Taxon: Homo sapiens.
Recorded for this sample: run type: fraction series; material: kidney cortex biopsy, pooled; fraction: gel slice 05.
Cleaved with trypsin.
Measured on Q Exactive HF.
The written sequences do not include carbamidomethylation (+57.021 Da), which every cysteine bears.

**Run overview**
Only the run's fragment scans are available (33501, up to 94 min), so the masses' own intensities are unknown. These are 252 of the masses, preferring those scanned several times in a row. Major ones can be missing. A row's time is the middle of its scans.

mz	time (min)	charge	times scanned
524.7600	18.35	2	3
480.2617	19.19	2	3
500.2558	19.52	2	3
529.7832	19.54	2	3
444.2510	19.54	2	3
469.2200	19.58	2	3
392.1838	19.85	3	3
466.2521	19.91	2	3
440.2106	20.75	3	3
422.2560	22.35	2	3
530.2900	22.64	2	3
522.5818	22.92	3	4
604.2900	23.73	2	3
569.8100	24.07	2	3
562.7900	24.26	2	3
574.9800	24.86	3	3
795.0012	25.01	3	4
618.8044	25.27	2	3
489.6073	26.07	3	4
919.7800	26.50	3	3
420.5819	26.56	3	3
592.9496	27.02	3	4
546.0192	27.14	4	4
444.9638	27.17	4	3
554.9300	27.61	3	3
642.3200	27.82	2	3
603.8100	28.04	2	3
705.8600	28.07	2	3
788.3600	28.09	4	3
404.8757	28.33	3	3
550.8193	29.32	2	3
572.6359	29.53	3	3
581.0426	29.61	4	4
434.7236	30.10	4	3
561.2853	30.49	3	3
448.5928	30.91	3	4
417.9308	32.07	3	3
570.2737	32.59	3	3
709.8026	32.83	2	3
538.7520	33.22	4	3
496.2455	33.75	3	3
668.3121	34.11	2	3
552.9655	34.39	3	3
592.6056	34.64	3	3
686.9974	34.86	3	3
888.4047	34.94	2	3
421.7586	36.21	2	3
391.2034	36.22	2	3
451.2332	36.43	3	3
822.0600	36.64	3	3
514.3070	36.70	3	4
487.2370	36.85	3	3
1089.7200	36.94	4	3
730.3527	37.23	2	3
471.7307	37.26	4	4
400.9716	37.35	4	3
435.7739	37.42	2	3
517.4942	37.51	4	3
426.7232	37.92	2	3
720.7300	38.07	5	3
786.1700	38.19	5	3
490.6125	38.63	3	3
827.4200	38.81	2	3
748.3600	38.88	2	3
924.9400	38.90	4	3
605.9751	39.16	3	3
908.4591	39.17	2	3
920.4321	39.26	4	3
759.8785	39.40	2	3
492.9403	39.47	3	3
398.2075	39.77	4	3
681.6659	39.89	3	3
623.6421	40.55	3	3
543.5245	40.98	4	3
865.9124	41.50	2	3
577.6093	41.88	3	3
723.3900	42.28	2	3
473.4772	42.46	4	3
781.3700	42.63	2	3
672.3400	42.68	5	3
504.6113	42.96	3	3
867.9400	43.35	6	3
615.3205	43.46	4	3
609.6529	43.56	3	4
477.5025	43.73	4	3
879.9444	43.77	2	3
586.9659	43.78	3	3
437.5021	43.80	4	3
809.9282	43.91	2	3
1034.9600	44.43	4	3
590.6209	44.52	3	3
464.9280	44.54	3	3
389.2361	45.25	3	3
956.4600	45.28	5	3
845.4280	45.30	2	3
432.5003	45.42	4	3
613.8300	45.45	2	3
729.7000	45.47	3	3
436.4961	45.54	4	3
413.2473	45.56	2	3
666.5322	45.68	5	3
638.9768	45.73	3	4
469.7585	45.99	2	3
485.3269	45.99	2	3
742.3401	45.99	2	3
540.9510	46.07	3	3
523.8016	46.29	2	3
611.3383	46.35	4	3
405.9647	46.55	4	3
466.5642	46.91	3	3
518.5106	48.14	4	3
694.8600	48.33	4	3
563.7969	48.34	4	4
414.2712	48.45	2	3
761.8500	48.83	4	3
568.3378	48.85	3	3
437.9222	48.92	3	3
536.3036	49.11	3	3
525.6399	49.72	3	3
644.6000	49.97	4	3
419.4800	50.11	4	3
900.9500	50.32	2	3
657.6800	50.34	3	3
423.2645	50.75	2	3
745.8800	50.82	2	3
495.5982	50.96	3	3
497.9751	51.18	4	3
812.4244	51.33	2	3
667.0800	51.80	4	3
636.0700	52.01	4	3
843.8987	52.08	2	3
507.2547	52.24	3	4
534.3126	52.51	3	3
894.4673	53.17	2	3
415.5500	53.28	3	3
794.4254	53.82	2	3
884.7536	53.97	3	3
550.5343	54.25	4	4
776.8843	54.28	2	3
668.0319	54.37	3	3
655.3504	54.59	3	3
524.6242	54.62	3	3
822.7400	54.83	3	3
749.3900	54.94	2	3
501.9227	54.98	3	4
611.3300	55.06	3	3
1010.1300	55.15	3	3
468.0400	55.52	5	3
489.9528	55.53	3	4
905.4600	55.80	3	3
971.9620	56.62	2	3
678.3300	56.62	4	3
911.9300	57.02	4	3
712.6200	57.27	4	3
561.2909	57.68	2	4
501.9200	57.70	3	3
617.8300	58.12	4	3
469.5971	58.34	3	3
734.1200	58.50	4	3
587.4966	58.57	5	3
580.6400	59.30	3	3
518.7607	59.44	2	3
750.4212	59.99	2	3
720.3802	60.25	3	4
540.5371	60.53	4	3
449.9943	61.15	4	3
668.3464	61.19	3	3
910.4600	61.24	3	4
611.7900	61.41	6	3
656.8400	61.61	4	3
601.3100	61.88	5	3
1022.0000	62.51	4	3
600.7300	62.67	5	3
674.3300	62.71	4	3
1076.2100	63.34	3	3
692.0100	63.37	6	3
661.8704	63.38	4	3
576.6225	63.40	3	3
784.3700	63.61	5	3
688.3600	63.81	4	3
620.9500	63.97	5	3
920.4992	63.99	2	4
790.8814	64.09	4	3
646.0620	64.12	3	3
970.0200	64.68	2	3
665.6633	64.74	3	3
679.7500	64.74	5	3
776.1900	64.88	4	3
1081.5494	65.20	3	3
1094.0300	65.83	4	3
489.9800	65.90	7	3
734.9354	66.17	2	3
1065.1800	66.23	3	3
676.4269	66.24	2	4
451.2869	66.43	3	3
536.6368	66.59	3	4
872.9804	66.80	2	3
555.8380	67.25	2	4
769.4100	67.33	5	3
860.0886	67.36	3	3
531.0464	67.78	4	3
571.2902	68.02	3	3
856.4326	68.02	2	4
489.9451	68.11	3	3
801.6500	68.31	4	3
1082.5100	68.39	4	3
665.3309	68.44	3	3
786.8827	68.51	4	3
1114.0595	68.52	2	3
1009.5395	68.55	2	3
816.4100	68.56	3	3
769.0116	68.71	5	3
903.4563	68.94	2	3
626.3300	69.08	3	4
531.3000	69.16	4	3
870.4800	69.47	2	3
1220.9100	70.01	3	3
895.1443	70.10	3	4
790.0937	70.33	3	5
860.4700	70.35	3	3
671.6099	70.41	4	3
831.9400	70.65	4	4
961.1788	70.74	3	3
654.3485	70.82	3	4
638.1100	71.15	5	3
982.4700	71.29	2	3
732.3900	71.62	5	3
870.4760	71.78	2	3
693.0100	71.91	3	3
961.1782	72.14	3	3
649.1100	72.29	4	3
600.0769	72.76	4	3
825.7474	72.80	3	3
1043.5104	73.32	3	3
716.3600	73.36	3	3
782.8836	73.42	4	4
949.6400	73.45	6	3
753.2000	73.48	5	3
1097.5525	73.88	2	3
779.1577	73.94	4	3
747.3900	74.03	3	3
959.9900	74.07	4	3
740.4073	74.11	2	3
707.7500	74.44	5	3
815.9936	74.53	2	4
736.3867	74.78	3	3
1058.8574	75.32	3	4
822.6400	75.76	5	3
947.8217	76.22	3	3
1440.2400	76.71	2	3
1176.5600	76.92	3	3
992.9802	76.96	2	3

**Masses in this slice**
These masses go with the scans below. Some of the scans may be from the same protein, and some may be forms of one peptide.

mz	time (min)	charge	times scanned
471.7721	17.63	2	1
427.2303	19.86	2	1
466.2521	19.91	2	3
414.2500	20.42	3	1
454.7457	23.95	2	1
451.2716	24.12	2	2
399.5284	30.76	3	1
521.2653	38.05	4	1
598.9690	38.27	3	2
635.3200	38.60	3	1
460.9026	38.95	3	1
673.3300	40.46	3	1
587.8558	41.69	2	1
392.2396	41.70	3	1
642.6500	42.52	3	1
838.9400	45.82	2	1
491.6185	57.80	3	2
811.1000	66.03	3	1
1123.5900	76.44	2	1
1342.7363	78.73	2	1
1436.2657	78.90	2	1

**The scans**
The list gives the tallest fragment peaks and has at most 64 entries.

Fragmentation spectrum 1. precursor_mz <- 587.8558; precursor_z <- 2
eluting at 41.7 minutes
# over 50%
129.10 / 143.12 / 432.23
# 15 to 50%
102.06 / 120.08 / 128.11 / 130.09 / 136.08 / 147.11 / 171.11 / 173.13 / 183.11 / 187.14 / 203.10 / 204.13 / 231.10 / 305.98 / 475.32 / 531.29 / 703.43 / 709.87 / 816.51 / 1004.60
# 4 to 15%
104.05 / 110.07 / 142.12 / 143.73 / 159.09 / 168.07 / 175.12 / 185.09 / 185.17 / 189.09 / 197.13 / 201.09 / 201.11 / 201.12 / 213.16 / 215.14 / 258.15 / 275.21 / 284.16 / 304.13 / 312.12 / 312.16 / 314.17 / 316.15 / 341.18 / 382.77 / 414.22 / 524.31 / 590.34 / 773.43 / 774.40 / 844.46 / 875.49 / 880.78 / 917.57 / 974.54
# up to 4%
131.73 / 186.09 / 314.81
Fragment annotation: y1 +K (147.11), y2 +K (275.21), y4 +SL (475.32), y5 +D (590.34), y6 +I (703.43), y7 +L (816.51), y8 +T (917.57), y9 +S (1004.60), b2 +AV (171.11), b3 +S (258.15), y1-H2O (129.10), y1-NH3 (130.09), b4-H2O (341.18), a2 (143.12), internal IDS (316.15)
Top hit: AVSTLIDSLKK
ID confidence: 0.99

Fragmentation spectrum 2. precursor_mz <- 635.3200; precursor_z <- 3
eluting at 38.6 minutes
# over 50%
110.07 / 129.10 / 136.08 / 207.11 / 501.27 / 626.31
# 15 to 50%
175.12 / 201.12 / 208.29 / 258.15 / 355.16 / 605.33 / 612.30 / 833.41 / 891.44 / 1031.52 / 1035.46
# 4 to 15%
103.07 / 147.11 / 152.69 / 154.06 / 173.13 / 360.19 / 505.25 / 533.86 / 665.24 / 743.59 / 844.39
Fragment annotation: nothing assigned
Top hit: no reliable match

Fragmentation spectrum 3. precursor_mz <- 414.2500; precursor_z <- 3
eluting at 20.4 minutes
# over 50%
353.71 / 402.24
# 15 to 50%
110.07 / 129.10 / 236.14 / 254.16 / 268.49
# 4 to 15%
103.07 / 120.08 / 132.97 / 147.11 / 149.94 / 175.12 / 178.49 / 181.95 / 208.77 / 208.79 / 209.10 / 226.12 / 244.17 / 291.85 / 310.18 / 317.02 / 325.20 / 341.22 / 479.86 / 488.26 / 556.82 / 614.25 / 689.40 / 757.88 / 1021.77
Fragment annotation: y1 +K (147.11), y2 +P (244.17), y3 +P (341.22), b2 +RP (254.16), b3 +A (325.20), b6 2+ +PQR (353.71), b7 2+ +P (402.24), y1-H2O (129.10), internal PQ (226.12)
Top hit: RPAPQRPPPPK
ID confidence: 0.90

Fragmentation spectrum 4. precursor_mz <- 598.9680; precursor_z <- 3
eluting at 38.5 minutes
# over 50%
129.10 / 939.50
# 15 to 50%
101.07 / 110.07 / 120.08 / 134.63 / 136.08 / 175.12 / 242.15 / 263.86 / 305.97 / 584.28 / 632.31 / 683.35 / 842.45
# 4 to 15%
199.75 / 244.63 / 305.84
Fragment annotation: y1 +R (175.12), y5 (632.31), y7 +PL (842.45), y8 +P (939.50), b3 +AGL (242.15), a2 (101.07), imm. H (110.07), imm. F (120.08)
Top hit: AGLTFNHDPPLSQNQR
ID confidence: 0.90

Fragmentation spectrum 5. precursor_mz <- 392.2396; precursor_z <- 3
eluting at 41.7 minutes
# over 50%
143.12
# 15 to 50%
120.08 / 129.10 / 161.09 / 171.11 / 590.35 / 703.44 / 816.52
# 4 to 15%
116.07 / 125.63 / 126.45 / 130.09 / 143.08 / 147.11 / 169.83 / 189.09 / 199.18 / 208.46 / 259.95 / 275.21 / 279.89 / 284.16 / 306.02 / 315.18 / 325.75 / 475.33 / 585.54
Same neutral mass as scan 1, in a different charge state and at about the same time. Shared peaks include that scan's b2, y1, y2, y4, y5, y6 and y7.
Fragment annotation: y1 +K (147.11), y2 +K (275.21), y4 +SL (475.33), y5 +D (590.35), y6 +I (703.44), y7 +L (816.52), b2 +AV (171.11), y1-H2O (129.10), y1-NH3 (130.09), a2 (143.12), internal ST-CO (161.09), internal ST (189.09)
Top hit: AVSTLIDSLKK
ID confidence: 0.99

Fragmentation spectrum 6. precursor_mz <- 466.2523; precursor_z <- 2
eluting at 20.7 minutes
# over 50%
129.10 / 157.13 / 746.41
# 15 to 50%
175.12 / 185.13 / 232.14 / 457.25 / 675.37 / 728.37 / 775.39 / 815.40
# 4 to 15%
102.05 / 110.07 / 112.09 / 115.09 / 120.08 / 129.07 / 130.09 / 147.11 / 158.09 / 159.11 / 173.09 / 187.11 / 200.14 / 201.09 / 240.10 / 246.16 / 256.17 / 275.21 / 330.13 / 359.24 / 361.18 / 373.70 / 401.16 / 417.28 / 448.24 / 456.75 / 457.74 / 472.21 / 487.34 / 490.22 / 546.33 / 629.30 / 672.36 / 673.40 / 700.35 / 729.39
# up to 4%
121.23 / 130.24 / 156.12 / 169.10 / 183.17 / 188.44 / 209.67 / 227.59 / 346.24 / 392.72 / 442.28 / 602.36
Fragment annotation: y1 +R (175.12), y2 +G (232.14), y3 +E (361.18), y4 +E (490.22), b2 +VS (187.11), b4 +VR (442.28), b6 +EE (700.35), y1-NH3 (158.09), y4-H2O (472.21), y5-NH3 (629.30), y6-NH3 (728.37), y7-NH3 (815.40), b2-H2O (169.10), a2 (159.11), a6 (672.36), prec-H2O 2+ (457.25), prec-NH3 2+ (457.74), imm. E (102.05), imm. R-NH3 (112.09)
Top hit: VSVREEGR
ID confidence: 0.99
Another precursor seems to contribute: ALAEEAAKK (2+, m/z 465.77): y1 (147.11), b2 (185.13), b3 (256.17), y2 (275.21), y3 (346.24), y4 (417.28), y5 (546.33), y6 (675.37), y7 (746.41)

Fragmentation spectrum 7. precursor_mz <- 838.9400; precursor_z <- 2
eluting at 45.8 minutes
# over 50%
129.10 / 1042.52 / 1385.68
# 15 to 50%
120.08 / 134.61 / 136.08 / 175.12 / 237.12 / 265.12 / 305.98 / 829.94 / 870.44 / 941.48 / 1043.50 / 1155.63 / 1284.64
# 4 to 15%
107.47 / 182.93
Fragment annotation: y1 +R (175.12), y7 (870.44), y8 +A (941.48), y9 +T (1042.52), y10 +I (1155.63), y11 +E (1284.64), y12 +T (1385.68), prec-H2O 2+ (829.94), imm. F (120.08), imm. Y (136.08)
Top hit: KYTEITATYFQGVR
ID confidence: 0.99

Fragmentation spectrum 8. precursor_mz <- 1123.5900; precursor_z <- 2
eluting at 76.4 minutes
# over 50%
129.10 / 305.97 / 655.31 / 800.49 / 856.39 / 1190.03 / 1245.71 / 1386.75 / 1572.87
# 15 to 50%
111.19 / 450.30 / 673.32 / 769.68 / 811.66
Fragment annotation: y8 (800.49), y13 (1386.75), y14 +W (1572.87), b6 (673.32), b6-H2O (655.31)
Top hit: DTAEKQWAETWVLTLAGVAR via the M+1 peak
ID confidence: 0.60

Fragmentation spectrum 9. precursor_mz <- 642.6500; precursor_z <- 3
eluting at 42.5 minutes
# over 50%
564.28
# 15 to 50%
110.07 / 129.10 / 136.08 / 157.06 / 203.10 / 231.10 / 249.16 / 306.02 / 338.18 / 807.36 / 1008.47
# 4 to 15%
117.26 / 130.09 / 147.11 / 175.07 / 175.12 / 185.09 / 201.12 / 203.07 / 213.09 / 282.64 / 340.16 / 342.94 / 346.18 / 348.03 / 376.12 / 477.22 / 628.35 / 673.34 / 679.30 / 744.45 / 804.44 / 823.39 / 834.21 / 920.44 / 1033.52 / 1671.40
Fragment annotation: y1 +R (175.12), y2 +Y (338.18), y4 +PE (564.28), y4 2+ (282.64), y5 +D (679.30), y5 2+ (340.16), y6 +Q (807.36), y7 +I (920.44), y8 +I (1033.52), b2 +SD (203.07), a2 (175.07), internal PNQH (477.22), imm. H (110.07), imm. Y (136.08)
Top hit: SDPNQHLTIIQDPEYR
ID confidence: 0.99

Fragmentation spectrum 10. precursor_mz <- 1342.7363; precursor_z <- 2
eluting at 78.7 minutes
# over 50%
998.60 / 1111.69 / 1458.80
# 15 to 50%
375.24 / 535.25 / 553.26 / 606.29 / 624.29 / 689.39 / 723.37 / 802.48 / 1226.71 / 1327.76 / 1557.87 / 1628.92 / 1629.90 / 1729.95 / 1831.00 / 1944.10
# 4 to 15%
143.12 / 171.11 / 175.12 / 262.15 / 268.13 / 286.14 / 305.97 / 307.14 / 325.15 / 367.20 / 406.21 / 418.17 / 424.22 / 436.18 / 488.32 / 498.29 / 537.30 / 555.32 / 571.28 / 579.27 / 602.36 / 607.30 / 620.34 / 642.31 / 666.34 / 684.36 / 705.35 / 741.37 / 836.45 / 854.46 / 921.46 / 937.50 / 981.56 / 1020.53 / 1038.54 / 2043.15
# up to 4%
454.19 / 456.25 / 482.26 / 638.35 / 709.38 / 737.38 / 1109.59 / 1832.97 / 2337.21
Fragment annotation: y1 +R (175.12), y2 +S (262.15), y3 +L (375.24), y4 +I (488.32), y5 +N (602.36), y6 +S (689.39), y7 +I (802.48), y9 +PV (998.60), y10 +L (1111.69), y11 +D (1226.71), y12 +T (1327.76), y13 +M (1458.80), y14 +V (1557.87), y16 +TA (1729.95), y17 +T (1831.00), y18 +L (1944.10), y19 +V (2043.15), b2 +AV (171.11), b7 (642.31), b8 +V (741.37), b9 +L (854.46), b7-H2O (624.29), b8-H2O (723.37), b9-H2O (836.45), b10-H2O (937.50), b11-H2O (1038.54), b12-H2O (1109.59), a2 (143.12), internal VEG-H2O (268.13), internal VEG (286.14), internal PSTVL (498.29)
Top hit: AVEGPSTVLTTAVMTDLPVISNILSR
ID confidence: 0.99

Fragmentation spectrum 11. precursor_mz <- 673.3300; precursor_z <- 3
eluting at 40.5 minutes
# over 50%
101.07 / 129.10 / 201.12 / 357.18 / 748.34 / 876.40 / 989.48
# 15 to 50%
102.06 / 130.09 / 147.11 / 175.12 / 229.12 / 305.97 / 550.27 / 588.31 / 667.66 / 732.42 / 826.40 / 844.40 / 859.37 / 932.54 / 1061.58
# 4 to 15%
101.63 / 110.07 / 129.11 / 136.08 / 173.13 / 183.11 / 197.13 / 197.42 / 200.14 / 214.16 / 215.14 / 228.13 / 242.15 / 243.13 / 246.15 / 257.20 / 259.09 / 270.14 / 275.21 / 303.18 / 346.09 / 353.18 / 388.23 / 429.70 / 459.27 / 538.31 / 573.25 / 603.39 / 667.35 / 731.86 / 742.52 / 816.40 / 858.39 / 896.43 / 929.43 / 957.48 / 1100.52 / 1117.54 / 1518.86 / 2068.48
Fragment annotation: nothing assigned
Top hit: unassigned

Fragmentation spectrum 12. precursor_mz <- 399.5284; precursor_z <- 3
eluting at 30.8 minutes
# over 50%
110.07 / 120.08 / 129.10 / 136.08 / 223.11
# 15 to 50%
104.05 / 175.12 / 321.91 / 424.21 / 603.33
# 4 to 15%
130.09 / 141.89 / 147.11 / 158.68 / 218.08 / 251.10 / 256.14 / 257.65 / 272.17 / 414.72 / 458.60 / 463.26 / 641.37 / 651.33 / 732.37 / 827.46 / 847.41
Fragment annotation: y1 +K (147.11), y4 +WNR (603.33), y5 +E (732.37), y6 +D (847.41), y6 2+ (424.21), y1-H2O (129.10), y1-NH3 (130.09), imm. Y (136.08)
Top hit: VSYDEWNRK
ID confidence: 0.95

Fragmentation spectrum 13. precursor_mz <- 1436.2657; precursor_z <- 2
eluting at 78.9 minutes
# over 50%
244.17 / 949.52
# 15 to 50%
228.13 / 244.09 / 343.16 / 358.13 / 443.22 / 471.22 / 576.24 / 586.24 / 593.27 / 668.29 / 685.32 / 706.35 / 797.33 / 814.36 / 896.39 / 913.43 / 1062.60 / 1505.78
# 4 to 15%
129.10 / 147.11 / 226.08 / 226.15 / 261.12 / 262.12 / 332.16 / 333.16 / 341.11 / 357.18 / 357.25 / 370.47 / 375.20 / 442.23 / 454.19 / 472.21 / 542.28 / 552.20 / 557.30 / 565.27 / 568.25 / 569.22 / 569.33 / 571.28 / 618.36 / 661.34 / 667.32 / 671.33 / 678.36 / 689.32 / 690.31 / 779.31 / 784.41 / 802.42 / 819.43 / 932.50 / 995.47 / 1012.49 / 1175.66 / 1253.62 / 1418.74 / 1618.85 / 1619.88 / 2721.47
Fragment annotation: y1 +K (147.11), y2 +P (244.17), y3 +I (357.25), y5 +NF (618.36), y8 +PYA (949.52), y9 +L (1062.60), y10 +I (1175.66), y13 +SNE (1505.78), b2 +NE (244.09), b3 +N (358.13), b4 +I (471.22), b5 +D (586.24), b6 +V (685.32), b7 +E (814.36), b8 +V (913.43), b9 +V (1012.49), b11 +QL (1253.62), y1-H2O (129.10), y2-H2O (226.15), y8-NH3 (932.50), b2-H2O (226.08), b3-NH3 (341.11), b4-NH3 (454.19), b5-H2O (568.25), b5-NH3 (569.22), b6-H2O (667.32), b6-NH3 (668.29), b7-NH3 (797.33), b8-NH3 (896.39), b9-NH3 (995.47), internal NI (228.13), internal PY (261.12), internal NF (262.12), internal PYA (332.16), internal ANF (333.16), internal NID (343.16), internal ENI (357.18), internal NFI (375.20), internal NIDV (442.23), internal ENID (472.21), internal PYANF (593.27), internal PYANFI (706.35)
Top hit: NENIDVEVVQLISNEILPYANFIPK
ID confidence: 0.99

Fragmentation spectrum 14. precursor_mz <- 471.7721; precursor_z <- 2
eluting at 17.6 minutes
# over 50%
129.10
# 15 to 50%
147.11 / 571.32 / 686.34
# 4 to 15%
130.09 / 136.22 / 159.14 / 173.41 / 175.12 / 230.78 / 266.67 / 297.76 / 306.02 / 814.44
Fragment annotation: y1 +K (147.11), y6 (571.32), y7 +D (686.34), y8 +K (814.44), y1-H2O (129.10), y1-NH3 (130.09)
Top hit: KKDGGPNVK
ID confidence: 0.99

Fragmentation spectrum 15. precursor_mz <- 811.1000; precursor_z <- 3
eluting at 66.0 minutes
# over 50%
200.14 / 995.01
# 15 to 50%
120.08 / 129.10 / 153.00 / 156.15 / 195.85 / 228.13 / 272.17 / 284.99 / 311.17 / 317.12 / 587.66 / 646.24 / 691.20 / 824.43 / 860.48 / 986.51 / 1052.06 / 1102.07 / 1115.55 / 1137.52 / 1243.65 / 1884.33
Fragment annotation: y2 +PR (272.17), y9 (986.51), y10 +E (1115.55), y11 +K (1243.65), y15 2+ (824.43), y18 2+ +EVL (995.01), y20 2+ +TI (1102.07), b2 +NL (228.13), b3-H2O (311.17), a2 (200.14)
Top hit: NLTIEVLMSSVKEEVASAKEPR via the M+1 peak
ID confidence: 0.90

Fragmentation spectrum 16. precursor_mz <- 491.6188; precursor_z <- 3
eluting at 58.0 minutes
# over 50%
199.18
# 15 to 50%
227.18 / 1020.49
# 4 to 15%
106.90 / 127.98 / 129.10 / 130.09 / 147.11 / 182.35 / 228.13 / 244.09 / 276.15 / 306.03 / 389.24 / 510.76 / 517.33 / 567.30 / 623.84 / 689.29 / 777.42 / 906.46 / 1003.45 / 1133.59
Fragment annotation: y1 +K (147.11), y2 +E (276.15), y3 +L (389.24), y4 +K (517.33), y6 +ME (777.42), y7 +E (906.46), y8 2+ +N (510.76), y9 +L (1133.59), y9 2+ (567.30), y10 2+ +L (623.84), b2 +IL (227.18), y1-H2O (129.10), y1-NH3 (130.09), a2 (199.18), internal LN (228.13), internal NE (244.09)
Top hit: ILLLNEMEKLEK
ID confidence: 0.99

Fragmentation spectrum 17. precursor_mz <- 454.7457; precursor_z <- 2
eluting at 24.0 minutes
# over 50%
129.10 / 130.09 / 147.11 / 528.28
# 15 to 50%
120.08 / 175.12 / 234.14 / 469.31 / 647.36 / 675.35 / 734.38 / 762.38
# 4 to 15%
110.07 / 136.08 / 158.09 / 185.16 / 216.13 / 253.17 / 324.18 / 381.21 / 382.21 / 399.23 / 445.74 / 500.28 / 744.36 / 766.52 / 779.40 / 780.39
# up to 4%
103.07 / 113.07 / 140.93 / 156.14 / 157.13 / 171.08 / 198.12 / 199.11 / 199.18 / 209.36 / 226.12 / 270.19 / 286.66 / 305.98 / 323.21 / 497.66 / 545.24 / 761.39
Fragment annotation: y1 +K (147.11), y2 +S (234.14), y3 +F (381.21), b2 +LR (270.19), b3 +E (399.23), b4 +E (528.28), b5 +F (675.35), b6 +S (762.38), y1-H2O (129.10), y1-NH3 (130.09), y2-H2O (216.13), b2-NH3 (253.17), b3-NH3 (382.21), b6-H2O (744.36), a4 (500.28), a5 (647.36), a6 (734.38), prec-H2O 2+ (445.74), imm. F (120.08)
Top hit: LREEFSK
ID confidence: 0.99

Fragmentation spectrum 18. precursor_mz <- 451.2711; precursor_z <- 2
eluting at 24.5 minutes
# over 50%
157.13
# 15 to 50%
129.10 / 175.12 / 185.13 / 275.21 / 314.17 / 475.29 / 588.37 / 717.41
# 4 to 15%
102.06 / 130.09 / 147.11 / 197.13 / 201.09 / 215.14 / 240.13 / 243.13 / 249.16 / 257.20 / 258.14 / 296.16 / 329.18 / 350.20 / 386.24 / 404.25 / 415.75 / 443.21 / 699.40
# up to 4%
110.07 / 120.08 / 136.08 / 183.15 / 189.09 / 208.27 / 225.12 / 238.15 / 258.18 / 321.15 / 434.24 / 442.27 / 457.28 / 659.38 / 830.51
Fragment annotation: y1 +K (147.11), y2 +K (275.21), y3 +E (404.25), y4 +A (475.29), y4 2+ (238.15), y5 +I (588.37), y6 +E (717.41), y7 2+ +L (415.75), b2 +AL (185.13), b3 +E (314.17), y1-H2O (129.10), y1-NH3 (130.09), y2-H2O (257.20), y3-H2O (386.24), y4-H2O (457.28), y6-H2O (699.40), y6-H2O 2+ (350.20), b3-H2O (296.16), a2 (157.13), prec-H2O 2+ (442.27), internal AE (201.09), internal LE-CO (215.14), internal LE-H2O (225.12), internal EK-H2O (240.13), internal LE (243.13), internal EK (258.14), internal AEK (329.18), internal EIAE (443.21), imm. E (102.06)
Top hit: ALEIAEKK
ID confidence: 0.99

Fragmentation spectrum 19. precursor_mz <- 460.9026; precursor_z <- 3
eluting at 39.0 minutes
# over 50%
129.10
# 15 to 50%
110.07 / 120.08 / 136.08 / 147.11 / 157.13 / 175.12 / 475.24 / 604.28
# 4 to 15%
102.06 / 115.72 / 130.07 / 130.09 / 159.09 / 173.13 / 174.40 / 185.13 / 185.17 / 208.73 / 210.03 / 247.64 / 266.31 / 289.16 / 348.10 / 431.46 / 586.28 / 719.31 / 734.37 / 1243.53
Fragment annotation: y1 +R (175.12), y2 +N (289.16), y3 +W (475.24), y4 +E (604.28), y5 +D (719.31), b2 +AI (185.13), y4-H2O (586.28), a2 (157.13), imm. E (102.06), imm. Y (136.08), imm. W (159.09)
Top hit: AIKVSYDEWNR
ID confidence: 0.99

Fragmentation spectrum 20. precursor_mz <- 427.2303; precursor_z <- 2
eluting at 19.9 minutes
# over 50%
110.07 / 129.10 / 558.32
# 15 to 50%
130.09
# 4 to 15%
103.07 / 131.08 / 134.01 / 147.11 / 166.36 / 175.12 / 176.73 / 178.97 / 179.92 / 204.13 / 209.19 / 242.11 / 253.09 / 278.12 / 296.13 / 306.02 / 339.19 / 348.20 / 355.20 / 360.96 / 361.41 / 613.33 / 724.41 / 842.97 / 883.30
Fragment annotation: y1 +K (147.11), y2 +G (204.13), y6 (558.32), y7 2+ +H (348.20), b3 +SAH (296.13), y1-H2O (129.10), y1-NH3 (130.09), y7-H2O 2+ (339.19), b3-H2O (278.12), a2 (131.08), internal PGS (242.11), internal PGSL (355.20), imm. H (110.07)
Top hit: SAHPGSLGK
ID confidence: 0.80

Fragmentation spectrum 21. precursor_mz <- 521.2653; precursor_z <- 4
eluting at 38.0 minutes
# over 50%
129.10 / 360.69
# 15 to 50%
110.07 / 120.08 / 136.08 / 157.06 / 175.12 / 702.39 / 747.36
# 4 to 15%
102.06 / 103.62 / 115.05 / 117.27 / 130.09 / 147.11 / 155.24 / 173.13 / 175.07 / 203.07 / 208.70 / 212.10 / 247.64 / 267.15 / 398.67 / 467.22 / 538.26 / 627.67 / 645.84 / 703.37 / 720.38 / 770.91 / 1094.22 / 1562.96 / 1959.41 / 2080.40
Relative to scan 9, this peptide measures about 156.10 Da heavier. Shared peaks include that scan's b2 and y1. Moved by the same mass, divided by the ion's charge: scan 9's y4 to 720.38 (y5 here), y4 2+ to 360.69 (y5 2+ here).
Fragment annotation: y1 +R (175.12), y3 2+ +YR (247.64), y5 +PE (720.38), y5 2+ (360.69), y10 2+ (645.84), y11 2+ +L (702.39), y12 2+ +H (770.91), b2 +SD (203.07), a2 (175.07), internal PN (212.10), imm. E (102.06), imm. H (110.07), imm. Y (136.08)
Top hit: SDPNQHLTIIQDPEYRR
ID confidence: 0.90

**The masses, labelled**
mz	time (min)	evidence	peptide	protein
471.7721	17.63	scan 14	KKDGGPNVK	SMARCC2
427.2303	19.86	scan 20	SAHPGSLGK (uncertain)	SHROOM2, if the peptide is right
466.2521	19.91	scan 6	VSVREEGR	LAMA5
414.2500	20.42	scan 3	RPAPQRPPPPK	SHROOM2
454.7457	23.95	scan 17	LREEFSK	MON2 (or a close relative)
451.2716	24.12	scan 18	ALEIAEKK	AGL
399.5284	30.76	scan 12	VSYDEWNRK	AGL
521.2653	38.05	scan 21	SDPNQHLTIIQDPEYRR	AGL
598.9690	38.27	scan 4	AGLTFNHDPPLSQNQR	MON2
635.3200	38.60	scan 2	unknown	-
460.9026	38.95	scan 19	AIKVSYDEWNR	AGL
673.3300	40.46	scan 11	unknown	-
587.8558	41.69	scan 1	AVSTLIDSLKK	MON2
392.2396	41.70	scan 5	AVSTLIDSLKK	MON2
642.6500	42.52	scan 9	SDPNQHLTIIQDPEYR	AGL
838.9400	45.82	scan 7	KYTEITATYFQGVR	AGL
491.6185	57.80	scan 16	ILLLNEMEKLEK	AGL
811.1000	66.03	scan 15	NLTIEVLMSSVKEEVASAKEPR via the M+1 peak	SLC22A11
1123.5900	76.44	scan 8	DTAEKQWAETWVLTLAGVAR via the M+1 peak (uncertain)	MON2, if the peptide is right
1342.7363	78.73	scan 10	AVEGPSTVLTTAVMTDLPVISNILSR	MON2
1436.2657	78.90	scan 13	NENIDVEVVQLISNEILPYANFIPK	MON2

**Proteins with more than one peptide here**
- Scans 1, 4, 5, 10, 13 and 17: 5 peptides of Protein MON2 homolog (MON2, Q7Z3U7). These scans cover residues 727-752, 845-860, 1519-1543, 1574-1580 and 1648-1658 of its 1717 residues. 1 of the peptides could also come from a close relative. Scan 8 may belong here too.
- Scans 7, 9, 12, 16, 18, 19 and 21: 7 peptides of Glycogen debranching enzyme (AGL, P35573). These scans cover residues 9-20, 327-343, 511-524, 1319-1330 and 1400-1407 of its 1532 residues.